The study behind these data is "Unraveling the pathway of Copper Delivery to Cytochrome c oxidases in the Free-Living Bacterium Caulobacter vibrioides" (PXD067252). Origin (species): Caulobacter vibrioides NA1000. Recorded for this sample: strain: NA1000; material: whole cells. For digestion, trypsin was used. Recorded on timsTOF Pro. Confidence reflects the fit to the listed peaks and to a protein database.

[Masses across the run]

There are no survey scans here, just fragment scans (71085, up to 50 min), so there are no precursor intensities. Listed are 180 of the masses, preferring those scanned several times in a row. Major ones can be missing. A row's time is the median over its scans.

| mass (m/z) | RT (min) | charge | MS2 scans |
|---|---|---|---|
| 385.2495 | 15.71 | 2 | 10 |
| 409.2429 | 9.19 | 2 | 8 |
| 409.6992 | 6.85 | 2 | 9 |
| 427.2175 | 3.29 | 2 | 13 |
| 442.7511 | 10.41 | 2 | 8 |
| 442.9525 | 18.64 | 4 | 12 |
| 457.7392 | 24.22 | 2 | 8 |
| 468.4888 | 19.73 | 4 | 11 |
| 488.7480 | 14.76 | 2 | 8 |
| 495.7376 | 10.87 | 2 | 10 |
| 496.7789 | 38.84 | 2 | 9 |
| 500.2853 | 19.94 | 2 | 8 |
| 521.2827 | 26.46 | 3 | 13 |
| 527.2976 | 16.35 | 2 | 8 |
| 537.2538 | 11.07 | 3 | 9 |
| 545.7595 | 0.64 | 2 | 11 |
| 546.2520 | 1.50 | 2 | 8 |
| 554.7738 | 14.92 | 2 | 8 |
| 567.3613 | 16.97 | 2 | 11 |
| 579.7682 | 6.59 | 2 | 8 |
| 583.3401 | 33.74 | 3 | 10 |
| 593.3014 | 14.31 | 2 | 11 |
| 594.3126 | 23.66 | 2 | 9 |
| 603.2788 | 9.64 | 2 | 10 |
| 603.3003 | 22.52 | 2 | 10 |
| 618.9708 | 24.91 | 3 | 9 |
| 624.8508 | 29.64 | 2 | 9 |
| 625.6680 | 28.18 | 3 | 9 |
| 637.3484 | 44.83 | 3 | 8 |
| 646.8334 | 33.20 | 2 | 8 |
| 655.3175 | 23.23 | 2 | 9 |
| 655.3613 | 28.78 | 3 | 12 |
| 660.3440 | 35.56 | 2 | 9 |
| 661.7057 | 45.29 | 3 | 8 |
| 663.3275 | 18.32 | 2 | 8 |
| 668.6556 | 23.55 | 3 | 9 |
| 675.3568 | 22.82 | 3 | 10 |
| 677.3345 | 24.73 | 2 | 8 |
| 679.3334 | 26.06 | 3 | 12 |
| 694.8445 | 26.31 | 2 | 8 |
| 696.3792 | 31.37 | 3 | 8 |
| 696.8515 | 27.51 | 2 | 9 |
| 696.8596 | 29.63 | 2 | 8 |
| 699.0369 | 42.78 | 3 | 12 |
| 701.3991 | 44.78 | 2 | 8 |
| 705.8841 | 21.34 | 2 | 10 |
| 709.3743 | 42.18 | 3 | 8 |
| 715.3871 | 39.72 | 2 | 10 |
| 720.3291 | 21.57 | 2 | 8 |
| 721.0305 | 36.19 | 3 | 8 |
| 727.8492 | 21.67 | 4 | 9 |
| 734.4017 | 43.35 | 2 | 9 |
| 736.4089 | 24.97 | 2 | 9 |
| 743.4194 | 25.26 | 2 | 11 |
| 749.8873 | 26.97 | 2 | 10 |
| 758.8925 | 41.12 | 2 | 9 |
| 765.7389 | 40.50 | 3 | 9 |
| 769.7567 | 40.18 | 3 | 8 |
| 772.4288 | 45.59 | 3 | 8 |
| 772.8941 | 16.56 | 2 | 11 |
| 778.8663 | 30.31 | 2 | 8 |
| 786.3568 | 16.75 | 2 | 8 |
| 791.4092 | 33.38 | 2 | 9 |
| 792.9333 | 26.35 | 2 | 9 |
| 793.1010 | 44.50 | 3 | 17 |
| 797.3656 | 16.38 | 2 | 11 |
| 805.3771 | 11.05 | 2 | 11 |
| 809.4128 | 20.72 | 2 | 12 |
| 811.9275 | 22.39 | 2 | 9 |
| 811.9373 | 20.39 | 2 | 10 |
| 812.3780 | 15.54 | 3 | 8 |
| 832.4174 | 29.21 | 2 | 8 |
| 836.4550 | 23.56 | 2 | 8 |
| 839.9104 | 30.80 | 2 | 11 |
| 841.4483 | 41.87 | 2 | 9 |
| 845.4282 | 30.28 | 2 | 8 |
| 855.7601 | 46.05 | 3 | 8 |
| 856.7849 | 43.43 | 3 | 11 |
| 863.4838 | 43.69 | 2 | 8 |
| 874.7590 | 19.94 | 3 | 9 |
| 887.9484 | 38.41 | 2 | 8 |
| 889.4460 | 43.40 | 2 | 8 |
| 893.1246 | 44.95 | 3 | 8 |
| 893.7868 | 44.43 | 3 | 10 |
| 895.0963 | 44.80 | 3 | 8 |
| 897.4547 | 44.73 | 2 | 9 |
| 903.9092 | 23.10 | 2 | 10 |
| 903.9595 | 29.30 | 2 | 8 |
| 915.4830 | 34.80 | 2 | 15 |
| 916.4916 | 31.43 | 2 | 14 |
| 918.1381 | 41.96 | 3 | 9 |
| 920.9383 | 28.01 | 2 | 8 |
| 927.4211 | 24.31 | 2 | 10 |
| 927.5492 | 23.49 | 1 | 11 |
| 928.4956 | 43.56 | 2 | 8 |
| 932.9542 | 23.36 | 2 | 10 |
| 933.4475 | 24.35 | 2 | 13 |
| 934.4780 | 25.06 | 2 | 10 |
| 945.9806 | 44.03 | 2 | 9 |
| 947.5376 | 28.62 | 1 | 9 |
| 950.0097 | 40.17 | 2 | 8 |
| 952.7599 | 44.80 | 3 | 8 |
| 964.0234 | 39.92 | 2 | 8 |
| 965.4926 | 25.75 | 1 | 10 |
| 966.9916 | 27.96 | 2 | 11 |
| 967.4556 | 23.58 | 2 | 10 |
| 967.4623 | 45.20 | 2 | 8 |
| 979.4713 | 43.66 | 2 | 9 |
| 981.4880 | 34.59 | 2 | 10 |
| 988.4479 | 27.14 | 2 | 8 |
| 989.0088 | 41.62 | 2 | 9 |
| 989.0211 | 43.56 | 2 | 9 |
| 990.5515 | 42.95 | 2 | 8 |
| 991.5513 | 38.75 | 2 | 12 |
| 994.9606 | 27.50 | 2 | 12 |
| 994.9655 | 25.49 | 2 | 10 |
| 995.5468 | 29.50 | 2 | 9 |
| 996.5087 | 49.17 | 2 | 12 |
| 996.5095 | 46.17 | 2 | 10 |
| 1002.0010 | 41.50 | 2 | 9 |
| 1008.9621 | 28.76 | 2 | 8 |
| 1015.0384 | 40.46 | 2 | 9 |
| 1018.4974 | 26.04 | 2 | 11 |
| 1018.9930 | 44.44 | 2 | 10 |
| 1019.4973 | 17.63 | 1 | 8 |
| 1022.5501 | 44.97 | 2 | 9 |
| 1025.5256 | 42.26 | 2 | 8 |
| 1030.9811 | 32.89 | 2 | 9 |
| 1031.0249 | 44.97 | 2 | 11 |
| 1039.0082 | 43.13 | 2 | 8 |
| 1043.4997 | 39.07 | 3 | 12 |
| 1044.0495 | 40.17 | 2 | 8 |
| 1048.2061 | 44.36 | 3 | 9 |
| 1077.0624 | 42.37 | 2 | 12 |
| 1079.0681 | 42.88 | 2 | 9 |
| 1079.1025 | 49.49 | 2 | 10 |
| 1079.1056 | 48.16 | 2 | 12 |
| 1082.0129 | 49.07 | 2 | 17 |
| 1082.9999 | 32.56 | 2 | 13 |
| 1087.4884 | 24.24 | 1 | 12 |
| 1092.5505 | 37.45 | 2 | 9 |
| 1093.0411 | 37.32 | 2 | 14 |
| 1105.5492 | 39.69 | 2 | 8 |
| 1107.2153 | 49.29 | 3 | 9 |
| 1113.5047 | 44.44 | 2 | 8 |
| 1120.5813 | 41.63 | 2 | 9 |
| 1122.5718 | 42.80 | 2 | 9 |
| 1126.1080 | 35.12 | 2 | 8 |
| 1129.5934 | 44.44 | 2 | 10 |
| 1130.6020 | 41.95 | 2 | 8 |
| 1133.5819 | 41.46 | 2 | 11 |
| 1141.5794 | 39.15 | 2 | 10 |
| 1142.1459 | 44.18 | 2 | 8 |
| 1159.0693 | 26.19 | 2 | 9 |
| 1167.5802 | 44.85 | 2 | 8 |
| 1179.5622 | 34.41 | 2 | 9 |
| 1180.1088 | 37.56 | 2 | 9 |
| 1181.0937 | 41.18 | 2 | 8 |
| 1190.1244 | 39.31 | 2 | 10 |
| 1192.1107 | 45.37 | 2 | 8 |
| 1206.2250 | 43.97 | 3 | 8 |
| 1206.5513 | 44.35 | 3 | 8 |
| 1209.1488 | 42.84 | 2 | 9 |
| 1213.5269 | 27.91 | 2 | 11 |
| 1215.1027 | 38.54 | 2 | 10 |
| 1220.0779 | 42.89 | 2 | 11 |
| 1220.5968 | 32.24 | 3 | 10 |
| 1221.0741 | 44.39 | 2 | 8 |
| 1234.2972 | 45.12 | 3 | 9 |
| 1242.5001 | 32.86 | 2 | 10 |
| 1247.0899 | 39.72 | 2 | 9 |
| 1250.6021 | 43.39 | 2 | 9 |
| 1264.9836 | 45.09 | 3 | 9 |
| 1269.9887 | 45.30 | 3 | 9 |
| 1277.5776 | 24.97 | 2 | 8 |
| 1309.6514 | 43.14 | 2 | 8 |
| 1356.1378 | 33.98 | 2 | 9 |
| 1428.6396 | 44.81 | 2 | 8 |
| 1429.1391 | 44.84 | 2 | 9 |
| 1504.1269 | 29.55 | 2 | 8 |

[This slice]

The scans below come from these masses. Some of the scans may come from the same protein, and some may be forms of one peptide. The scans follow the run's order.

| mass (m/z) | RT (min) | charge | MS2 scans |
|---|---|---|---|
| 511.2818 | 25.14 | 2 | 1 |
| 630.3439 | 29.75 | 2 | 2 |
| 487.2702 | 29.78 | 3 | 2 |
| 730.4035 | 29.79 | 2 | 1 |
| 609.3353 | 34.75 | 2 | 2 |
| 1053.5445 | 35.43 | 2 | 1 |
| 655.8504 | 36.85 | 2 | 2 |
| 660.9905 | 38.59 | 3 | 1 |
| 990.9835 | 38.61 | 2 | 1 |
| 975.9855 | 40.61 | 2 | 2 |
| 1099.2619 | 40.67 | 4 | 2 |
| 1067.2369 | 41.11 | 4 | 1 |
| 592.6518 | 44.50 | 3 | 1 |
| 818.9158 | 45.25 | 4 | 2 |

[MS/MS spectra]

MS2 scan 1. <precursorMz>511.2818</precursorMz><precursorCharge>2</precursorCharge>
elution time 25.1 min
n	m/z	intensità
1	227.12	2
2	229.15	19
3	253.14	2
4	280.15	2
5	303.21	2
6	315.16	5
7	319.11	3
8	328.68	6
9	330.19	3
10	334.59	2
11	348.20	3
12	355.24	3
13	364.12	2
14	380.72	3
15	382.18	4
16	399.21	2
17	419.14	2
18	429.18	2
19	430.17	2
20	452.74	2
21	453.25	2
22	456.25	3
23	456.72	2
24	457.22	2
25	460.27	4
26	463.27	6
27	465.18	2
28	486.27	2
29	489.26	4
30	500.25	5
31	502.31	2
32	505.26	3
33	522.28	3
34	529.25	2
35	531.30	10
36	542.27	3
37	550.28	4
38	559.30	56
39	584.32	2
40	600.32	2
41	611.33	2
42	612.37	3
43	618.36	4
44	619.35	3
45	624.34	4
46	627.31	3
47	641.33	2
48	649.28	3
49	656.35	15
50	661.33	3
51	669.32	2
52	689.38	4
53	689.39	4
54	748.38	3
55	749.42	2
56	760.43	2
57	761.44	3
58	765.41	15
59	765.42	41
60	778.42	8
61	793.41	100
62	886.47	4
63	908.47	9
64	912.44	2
Ion assignments: y2 at 229.15; y4 at 463.27; y7 at 778.42; b5 at 559.30; b5(2+) at 280.15; b6 at 656.35; b6(2+) at 328.68; b7 at 793.41; y3-18 at 348.20; b2-17 at 227.12; b5-17 at 542.27; a5 at 531.30; a7 at 765.42
Potential peptides:
1. SRPFAPHPL - 85%
Protein: CTP synthase (pyrG, B8GW64)

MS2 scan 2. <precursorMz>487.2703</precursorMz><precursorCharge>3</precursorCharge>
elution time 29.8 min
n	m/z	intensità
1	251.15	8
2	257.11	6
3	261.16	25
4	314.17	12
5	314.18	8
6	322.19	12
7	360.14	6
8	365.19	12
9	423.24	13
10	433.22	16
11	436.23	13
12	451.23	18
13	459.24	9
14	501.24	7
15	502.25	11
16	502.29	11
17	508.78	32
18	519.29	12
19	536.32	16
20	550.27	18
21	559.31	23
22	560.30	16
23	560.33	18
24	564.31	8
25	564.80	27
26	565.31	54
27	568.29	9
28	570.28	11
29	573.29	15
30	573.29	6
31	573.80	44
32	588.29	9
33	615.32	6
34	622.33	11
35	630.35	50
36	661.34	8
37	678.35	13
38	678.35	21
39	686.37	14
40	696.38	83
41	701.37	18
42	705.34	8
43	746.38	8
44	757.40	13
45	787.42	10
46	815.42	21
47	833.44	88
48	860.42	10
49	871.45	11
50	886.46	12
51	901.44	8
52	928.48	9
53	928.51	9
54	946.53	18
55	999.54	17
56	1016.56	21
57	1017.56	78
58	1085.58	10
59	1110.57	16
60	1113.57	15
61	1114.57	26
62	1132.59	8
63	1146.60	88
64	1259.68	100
Ion assignments: y2 at 261.16; y5 at 502.29; y6 at 559.31; y7 at 696.38; y8 at 833.44; y9 at 946.53; y10 at 1017.56; y11 at 1146.60; y11(2+) at 573.80; y12 at 1259.68; y12(2+) at 630.35; y3-18 at 314.18; y11-18(2+) at 564.80; internal LH at 251.15; internal ALH at 322.19; internal HGGL at 365.19; internal EALH at 451.23; internal ALHH at 459.24
Potential peptides:
1. SLIEALHHGGLANK - 99%
Protein: CTP synthase (pyrG, B8GW64)

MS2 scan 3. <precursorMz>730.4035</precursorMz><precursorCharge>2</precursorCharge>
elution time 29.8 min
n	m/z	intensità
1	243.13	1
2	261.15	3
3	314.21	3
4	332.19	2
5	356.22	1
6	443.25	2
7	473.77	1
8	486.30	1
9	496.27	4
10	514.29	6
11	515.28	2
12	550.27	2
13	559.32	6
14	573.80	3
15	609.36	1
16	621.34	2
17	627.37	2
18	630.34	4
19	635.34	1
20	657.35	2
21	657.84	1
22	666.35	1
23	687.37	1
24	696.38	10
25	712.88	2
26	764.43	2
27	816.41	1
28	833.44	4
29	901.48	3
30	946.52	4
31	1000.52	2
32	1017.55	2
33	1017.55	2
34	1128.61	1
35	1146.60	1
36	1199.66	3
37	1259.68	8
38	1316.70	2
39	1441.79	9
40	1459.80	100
The same neutral mass as scan 2, in a different charge state and at about the same time. The peaks in common include scan 2's y7, y8, y9, y10, y11, y11(2+), y12 and y12(2+).
Ion assignments: y2 at 261.15; y3 at 332.19; y6 at 559.32; y7 at 696.38; y8 at 833.44; y9 at 946.52; y9(2+) at 473.77; y10 at 1017.55; y11 at 1146.60; y11(2+) at 573.80; y12 at 1259.68; y12(2+) at 630.34; b3 at 314.21; b4 at 443.25; b5 at 514.29; b6 at 627.37; b7 at 764.43; b8 at 901.48; b11 at 1128.61; b12 at 1199.66; b13(2+) at 657.35; y8-17 at 816.41; y10-17 at 1000.52; y12-18(2+) at 621.34; b5-18 at 496.27; b6-18 at 609.36; precursor at 1459.80
Potential peptides:
1. SLIEALHHGGLANK - 99%
Protein: CTP synthase (pyrG, B8GW64)

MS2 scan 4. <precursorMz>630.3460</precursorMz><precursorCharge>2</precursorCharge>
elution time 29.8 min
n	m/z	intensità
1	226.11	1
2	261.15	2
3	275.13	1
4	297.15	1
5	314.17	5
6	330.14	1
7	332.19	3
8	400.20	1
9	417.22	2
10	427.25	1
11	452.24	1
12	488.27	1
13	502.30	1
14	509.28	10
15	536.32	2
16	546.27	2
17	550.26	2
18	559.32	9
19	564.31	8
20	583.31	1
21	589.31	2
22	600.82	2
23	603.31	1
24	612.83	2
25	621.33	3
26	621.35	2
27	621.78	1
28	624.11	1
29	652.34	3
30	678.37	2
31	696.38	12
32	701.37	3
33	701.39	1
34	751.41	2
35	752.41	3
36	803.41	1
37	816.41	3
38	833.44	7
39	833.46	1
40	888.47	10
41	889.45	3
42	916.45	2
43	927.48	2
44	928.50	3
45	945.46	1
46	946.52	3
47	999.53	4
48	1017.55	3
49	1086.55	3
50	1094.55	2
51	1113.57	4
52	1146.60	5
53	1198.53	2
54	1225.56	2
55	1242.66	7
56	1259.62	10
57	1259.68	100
Against scan 2, the neutral mass is about 200.11 Da lighter. Shared peaks include scan 2's y2, y5, y6, y7, y8, y9, y10 and y11.
Ion assignments: y2 at 261.15; y3 at 332.19; y5 at 502.30; y6 at 559.32; y7 at 696.38; y8 at 833.44; y8(2+) at 417.22; y9 at 946.52; y10 at 1017.55; y10(2+) at 509.28; y11 at 1146.60; b3 at 314.17; b4 at 427.25; b5 at 564.31; b6 at 701.37; b9 at 928.50; b10 at 999.53; b11 at 1113.57; y8-17 at 816.41; a5 at 536.32; precursor-18(2+) at 621.33; precursor at 1259.68
Potential peptides:
1. IEALHHGGLANK - 99%
Protein: CTP synthase (pyrG, B8GW64)

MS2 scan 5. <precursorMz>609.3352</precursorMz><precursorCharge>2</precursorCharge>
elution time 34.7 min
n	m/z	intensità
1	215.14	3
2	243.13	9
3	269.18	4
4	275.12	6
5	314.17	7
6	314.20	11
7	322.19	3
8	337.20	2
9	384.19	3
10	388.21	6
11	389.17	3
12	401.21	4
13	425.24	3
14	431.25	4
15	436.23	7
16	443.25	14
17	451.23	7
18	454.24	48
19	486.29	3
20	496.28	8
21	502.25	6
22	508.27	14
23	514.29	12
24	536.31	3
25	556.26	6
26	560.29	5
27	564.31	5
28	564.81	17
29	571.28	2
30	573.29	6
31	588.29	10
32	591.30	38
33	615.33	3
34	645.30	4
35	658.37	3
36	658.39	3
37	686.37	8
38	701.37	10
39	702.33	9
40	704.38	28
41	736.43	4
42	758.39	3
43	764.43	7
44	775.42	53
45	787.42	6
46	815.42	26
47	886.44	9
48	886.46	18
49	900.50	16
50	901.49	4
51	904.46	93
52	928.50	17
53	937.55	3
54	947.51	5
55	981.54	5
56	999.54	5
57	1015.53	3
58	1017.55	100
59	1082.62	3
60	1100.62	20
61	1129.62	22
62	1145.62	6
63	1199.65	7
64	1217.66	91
Against scan 2, the neutral mass is about 242.13 Da lighter. Moved by the same mass: that scan's y7 to 454.24 (y5 here), y8 to 591.30 (y6 here), y9 to 704.38 (y7 here), y10 to 775.42 (y8 here), y11 to 904.46 (y9 here).
Ion assignments: y5 at 454.24; y6 at 591.30; y7 at 704.38; y8 at 775.42; y8(2+) at 388.21; y9 at 904.46; y10 at 1017.55; b3 at 314.20; b4 at 443.25; b5 at 514.29; b7 at 764.43; b8 at 901.49; b10 at 1015.53; b10(2+) at 508.27; b11(2+) at 564.81; y9-18 at 886.46; y10-18 at 999.54; b4-18 at 425.24; b5-18 at 496.28; a5 at 486.29; a7 at 736.43; precursor at 1217.66; internal IE-28 at 215.14; internal IE at 243.13; internal HH at 275.12; internal IEA at 314.17; internal ALH at 322.19; internal EALH at 451.23
Potential peptides:
1. SLIEALHHGGLA - 99%
Protein: CTP synthase (pyrG, B8GW64)

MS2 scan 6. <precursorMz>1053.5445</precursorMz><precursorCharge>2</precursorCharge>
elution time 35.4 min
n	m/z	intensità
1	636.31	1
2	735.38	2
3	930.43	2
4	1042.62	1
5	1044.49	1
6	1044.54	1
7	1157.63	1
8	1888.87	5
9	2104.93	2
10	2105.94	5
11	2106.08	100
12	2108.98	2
Ion assignments: y10 at 1157.63; b7 at 636.31; b8 at 735.38; precursor-18(2+) at 1044.54; precursor at 2106.08
Potential peptides:
1. AHDGLAAVDVDKPSDLDLVR - 60%
Protein: MobA-like NTP transferase domain protein (CCNA_01211, A0A0H3C7K8), if the peptide is right

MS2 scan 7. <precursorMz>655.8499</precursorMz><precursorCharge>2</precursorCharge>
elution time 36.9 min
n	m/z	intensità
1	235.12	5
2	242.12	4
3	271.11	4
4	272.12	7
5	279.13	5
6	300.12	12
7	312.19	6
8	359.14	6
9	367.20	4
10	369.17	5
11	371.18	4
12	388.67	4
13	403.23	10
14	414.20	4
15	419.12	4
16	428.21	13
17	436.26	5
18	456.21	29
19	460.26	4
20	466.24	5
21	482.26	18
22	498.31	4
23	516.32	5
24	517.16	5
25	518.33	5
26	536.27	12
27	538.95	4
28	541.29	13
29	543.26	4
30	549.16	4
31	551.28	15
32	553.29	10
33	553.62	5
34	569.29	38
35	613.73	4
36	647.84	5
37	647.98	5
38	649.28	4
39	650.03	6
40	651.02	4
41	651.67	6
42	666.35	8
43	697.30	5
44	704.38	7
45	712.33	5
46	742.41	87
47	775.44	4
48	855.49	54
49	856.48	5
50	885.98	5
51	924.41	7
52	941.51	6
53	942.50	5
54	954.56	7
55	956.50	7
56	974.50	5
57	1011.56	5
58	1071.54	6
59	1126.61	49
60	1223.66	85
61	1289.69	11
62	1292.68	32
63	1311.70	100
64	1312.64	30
Ion assignments: y3 at 403.23; y4 at 516.32; y6 at 742.41; y7 at 855.49; y8 at 954.56; y10 at 1126.61; y11 at 1223.66; b3 at 300.12; b5 at 456.21; b6 at 569.29; b7 at 666.35; y4-18 at 498.31; b6-18 at 551.28; a3 at 272.12; a5 at 428.21; a6 at 541.29; internal PN[+0.9840]GV at 369.17; internal PN[+0.9840]GVL at 482.26
Potential peptides:
1. SPN[+0.9840]GVLPEIVER - 99%
Protein: CTP synthase (pyrG, B8GW64)

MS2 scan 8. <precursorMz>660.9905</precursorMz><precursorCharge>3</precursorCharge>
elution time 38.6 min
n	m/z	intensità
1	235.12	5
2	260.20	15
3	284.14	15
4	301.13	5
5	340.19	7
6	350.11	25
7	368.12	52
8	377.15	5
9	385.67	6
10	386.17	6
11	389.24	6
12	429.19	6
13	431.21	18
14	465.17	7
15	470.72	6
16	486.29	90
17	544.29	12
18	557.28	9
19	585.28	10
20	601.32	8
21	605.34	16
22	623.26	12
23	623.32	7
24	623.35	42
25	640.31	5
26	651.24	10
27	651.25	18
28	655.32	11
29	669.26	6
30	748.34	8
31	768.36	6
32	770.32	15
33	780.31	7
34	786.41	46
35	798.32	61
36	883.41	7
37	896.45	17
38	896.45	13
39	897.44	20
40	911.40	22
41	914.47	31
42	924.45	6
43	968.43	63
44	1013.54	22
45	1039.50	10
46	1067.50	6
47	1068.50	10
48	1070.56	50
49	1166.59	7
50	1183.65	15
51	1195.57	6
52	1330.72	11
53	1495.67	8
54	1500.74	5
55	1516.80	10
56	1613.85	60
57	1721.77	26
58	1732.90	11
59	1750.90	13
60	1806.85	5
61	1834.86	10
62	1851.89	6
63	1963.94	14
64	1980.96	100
Ion assignments: y2 at 260.20; y3 at 389.24; y4 at 486.29; y5 at 623.35; y6 at 786.41; y7 at 914.47; y8 at 1013.54; y9 at 1070.56; y10 at 1183.65; y11 at 1330.72; y12 at 1516.80; y13 at 1613.85; y14 at 1750.90; b3 at 368.12; b4 at 465.17; b5 at 651.25; b6 at 798.32; b7 at 911.40; b8 at 968.43; b9 at 1067.50; b12 at 1495.67; b12(2+) at 748.34; b14 at 1721.77; b15 at 1834.86; y5-18 at 605.34; y7-17 at 897.44; y14-18 at 1732.90; b3-18 at 350.11; b6-18 at 780.31; a5 at 623.26; a6 at 770.32; a7 at 883.41; a9 at 1039.50; a15 at 1806.85; precursor-17(3+) at 655.32; precursor at 1980.96; internal HP at 235.12; internal YH at 301.13; internal PEL at 340.19; internal QYH at 429.19; internal PWF at 431.21; internal PWFI at 544.29; internal PWFIG at 601.32
Potential peptides:
1. DDHPWFIGVQYHPELK - 99%
Protein: CTP synthase (pyrG, B8GW64)

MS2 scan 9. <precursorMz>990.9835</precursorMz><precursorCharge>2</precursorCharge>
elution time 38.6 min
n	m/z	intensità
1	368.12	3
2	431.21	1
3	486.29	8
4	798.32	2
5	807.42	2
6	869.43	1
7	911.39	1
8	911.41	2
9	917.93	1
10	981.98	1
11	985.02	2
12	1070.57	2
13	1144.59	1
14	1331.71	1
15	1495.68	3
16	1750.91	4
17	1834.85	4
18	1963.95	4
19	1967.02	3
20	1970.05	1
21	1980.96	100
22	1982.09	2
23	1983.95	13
The same neutral mass as scan 8, in a different charge state and at about the same time. Recurring here: scan 8's b3, b6, b7, b12, b15, y4, y9 and y14.
Ion assignments: y4 at 486.29; y9 at 1070.57; y13(2+) at 807.42; y14 at 1750.91; b3 at 368.12; b6 at 798.32; b7 at 911.41; b12 at 1495.68; b15 at 1834.85; b15(2+) at 917.93; precursor-18(2+) at 981.98; precursor at 1980.96
Potential peptides:
1. DDHPWFIGVQYHPELK - 90%
Protein: CTP synthase (pyrG, B8GW64)

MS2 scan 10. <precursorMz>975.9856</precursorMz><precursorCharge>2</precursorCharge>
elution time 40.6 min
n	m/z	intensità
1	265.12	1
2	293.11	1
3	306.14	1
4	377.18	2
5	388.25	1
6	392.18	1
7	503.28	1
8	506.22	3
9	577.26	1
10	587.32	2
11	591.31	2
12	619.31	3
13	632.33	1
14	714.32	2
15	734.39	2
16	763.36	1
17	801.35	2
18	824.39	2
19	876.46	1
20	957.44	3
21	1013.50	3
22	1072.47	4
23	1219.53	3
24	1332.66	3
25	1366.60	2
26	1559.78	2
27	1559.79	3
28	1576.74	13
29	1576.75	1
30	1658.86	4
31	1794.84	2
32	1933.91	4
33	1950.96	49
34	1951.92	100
Ion assignments: y4 at 388.25; y5 at 503.28; y6 at 632.33; y7 at 763.36; y8 at 876.46; y9 at 1013.50; y12 at 1332.66; y14 at 1559.78; y15 at 1658.86; b2 at 293.11; b3 at 392.18; b4 at 506.22; b5 at 619.31; a2 at 265.12; a5 at 591.31; precursor at 1950.96
Potential peptides:
1. YEVNIGYVHLMEDAGLK - 90%
Protein: CTP synthase (pyrG, B8GW64)
Probable second peptide in the scan: ASFAPLFFDGVSHDESAR (2+, m/z 976.96): b3 at 306.14; b4 at 377.18; y5 at 577.26; b6 at 587.32; y6 at 714.32; b7 at 734.39; y7 at 801.35; y9 at 957.44; y10 at 1072.47; y11 at 1219.53; y12 at 1366.60; y14 at 1576.74; y16 at 1794.84

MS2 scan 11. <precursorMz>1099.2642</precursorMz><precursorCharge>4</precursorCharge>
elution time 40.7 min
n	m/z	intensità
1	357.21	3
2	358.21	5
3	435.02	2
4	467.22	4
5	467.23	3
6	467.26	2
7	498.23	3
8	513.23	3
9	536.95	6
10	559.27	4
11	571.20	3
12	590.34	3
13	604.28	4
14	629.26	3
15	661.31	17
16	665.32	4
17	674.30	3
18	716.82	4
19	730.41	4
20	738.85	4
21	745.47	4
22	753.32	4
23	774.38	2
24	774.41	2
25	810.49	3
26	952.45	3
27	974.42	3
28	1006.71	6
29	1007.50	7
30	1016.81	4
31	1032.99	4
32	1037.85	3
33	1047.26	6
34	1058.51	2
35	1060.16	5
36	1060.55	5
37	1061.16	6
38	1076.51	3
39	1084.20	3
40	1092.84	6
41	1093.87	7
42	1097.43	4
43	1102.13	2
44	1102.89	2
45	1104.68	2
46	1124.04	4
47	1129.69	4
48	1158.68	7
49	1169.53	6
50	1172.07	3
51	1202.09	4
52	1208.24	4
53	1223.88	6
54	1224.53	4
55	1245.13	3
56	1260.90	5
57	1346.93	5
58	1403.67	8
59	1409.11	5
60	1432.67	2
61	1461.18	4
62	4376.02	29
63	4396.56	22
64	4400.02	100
Ion assignments: y3 at 467.23; y4 at 604.28; y5 at 661.31; y6 at 774.38; y9(2+) at 559.27; y11(2+) at 674.30; y19(2+) at 1076.51; y21(2+) at 1169.53; b3 at 357.21; b6 at 730.41; y11-18(2+) at 665.32
Potential peptides:
1. KLDPYLNVDPGTMSPYQHGEVFVTDDGAETDLDLGHYER - 90%
Protein: CTP synthase (pyrG, B8GW64)

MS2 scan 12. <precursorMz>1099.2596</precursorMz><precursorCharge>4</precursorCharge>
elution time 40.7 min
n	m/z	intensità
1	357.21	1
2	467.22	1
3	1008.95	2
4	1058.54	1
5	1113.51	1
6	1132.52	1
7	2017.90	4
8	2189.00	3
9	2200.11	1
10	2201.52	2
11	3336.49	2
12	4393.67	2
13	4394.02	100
Ion assignments: y3 at 467.22; y30 at 3336.49; b3 at 357.21; b9 at 1058.54; y20-17(2+) at 1132.52; b20-17(2+) at 1113.51; precursor at 4394.02
Potential peptides:
1. KLDPYLNVDPGTMSPYQHGEVFVTDDGAETDLDLGHYER - 60%
Protein: CTP synthase (pyrG, B8GW64), if the peptide is right

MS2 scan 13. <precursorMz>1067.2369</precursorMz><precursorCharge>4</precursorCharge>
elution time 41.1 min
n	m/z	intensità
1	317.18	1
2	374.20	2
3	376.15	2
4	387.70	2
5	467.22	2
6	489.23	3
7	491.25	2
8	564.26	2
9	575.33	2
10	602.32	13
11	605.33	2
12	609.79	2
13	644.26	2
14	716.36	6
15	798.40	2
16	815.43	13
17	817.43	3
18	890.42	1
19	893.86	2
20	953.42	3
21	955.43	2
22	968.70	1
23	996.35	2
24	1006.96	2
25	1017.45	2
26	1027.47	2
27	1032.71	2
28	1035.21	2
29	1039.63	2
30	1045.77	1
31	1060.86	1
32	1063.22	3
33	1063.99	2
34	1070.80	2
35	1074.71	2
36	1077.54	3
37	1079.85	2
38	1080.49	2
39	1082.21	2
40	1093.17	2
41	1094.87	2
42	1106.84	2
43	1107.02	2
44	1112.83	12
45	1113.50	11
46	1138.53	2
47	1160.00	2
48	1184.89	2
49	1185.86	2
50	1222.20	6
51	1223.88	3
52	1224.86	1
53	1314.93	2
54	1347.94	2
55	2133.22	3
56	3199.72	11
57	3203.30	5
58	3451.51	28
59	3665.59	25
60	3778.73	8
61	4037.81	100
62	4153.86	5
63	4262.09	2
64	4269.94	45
Ion assignments: y3 at 467.22; y6(2+) at 387.70; y10(2+) at 609.79; y17(2+) at 953.42; y29(3+) at 1080.49; y30(3+) at 1112.83; y31 at 3451.51; y33(3+) at 1222.20; y36 at 4037.81; b4 at 489.23; b5 at 602.32; b6 at 716.36; b7 at 815.43; b7-17 at 798.40; internal DPY at 376.15
Potential peptides:
1. LDPYLNVDPGTMSPYQHGEVFVTDDGAETDLDLGHYER - 90%
Protein: CTP synthase (pyrG, B8GW64)

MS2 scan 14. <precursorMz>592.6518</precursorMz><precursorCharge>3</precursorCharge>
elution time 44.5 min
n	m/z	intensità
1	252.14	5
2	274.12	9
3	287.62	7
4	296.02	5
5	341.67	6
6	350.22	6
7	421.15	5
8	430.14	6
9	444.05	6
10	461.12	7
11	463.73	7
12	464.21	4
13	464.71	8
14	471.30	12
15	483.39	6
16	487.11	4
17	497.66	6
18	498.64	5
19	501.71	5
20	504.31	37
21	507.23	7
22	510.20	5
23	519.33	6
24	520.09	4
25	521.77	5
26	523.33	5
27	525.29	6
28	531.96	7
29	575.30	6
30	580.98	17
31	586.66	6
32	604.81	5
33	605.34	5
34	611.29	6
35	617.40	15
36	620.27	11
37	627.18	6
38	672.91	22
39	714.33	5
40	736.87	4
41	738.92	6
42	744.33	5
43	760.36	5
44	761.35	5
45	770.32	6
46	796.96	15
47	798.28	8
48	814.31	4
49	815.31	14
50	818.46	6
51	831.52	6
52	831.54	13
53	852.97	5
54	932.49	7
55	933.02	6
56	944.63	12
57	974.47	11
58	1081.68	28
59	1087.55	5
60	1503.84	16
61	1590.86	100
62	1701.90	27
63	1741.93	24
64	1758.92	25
Ion assignments: y4 at 504.31; y5 at 617.40; y7 at 831.54; y8 at 944.63; y9 at 1081.68; y12 at 1503.84; y13 at 1590.86; y14-17 at 1701.90; b7-17 at 815.31; b8-18(2+) at 464.21; b8-17(2+) at 464.71; precursor-18(3+) at 586.66; internal LLPF at 471.30
Potential peptides:
1. GQSC[+57.0215]YVHLTLLPFIK - 99%
Protein: CTP synthase (pyrG, B8GW64)

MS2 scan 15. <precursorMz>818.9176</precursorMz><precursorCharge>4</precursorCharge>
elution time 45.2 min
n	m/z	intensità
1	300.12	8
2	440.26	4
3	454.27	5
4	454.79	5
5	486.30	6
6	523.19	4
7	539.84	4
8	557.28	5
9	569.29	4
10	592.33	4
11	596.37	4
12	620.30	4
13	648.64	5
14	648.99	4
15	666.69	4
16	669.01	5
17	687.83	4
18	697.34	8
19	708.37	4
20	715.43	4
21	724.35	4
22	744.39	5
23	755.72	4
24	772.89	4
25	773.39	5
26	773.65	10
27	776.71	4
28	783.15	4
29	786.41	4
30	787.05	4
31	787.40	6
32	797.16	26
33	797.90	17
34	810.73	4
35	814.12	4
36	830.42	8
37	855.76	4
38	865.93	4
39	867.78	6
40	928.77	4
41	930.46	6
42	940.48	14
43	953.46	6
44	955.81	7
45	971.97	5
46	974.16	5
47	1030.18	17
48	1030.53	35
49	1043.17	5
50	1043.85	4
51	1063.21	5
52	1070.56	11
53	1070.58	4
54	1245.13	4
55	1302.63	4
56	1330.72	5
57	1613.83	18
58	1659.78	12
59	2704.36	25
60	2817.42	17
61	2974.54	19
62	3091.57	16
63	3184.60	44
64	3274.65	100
Against scan 7, the neutral mass is about 1961.96 Da heavier. Recurring here: that scan's b3 and b6. Shifted by that mass: scan 7's y6 to 2704.36 (y22 here), y7 to 2817.42 (y23 here).
Ion assignments: y4 at 486.30; y6 at 786.41; y9 at 1070.56; y10(2+) at 592.33; y11 at 1330.72; y13 at 1613.83; y22 at 2704.36; y23 at 2817.42; y26(3+) at 1030.18; y26(4+) at 772.89; y27(4+) at 797.16; b3 at 300.12; b6 at 569.29; b15 at 1659.78; b17(2+) at 971.97; b18(3+) at 697.34; b21(3+) at 787.05
Potential peptides:
1. SPN[+0.9840]GVLPEIVERDDHPWFIGVQYHPELK - 85%
Protein: CTP synthase (pyrG, B8GW64)

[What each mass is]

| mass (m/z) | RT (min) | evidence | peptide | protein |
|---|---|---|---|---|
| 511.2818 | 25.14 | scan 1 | SRPFAPHPL | pyrG |
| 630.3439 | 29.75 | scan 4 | IEALHHGGLANK | pyrG |
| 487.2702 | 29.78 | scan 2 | SLIEALHHGGLANK | pyrG |
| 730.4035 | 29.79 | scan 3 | SLIEALHHGGLANK | pyrG |
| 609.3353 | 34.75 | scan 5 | SLIEALHHGGLA | pyrG |
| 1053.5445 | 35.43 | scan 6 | AHDGLAAVDVDKPSDLDLVR (uncertain) | MobA-like NTP transferase domain protein (A0A0H3C7K8), if the peptide is right |
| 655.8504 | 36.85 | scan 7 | SPN[+0.9840]GVLPEIVER | pyrG |
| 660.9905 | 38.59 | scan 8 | DDHPWFIGVQYHPELK | pyrG |
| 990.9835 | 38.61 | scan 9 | DDHPWFIGVQYHPELK | pyrG |
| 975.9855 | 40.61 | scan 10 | YEVNIGYVHLMEDAGLK | pyrG |
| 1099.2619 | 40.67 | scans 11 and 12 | KLDPYLNVDPGTMSPYQHGEVFVTDDGAETDLDLGHYER | pyrG |
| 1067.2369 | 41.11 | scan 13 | LDPYLNVDPGTMSPYQHGEVFVTDDGAETDLDLGHYER | pyrG |
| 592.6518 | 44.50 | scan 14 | GQSC[+57.0215]YVHLTLLPFIK | pyrG |
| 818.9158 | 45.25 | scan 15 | SPN[+0.9840]GVLPEIVERDDHPWFIGVQYHPELK | pyrG |

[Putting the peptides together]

- Scans 1, 2, 3, 4, 5, 7, 8, 9, 10, 11, 13, 14 and 15: 11 peptides of CTP synthase (pyrG, B8GW64). These scans cover residues 39-77, 172-186, 313-326, 478-494 and 499-535 of its 550 residues. Scan 12 may belong here too.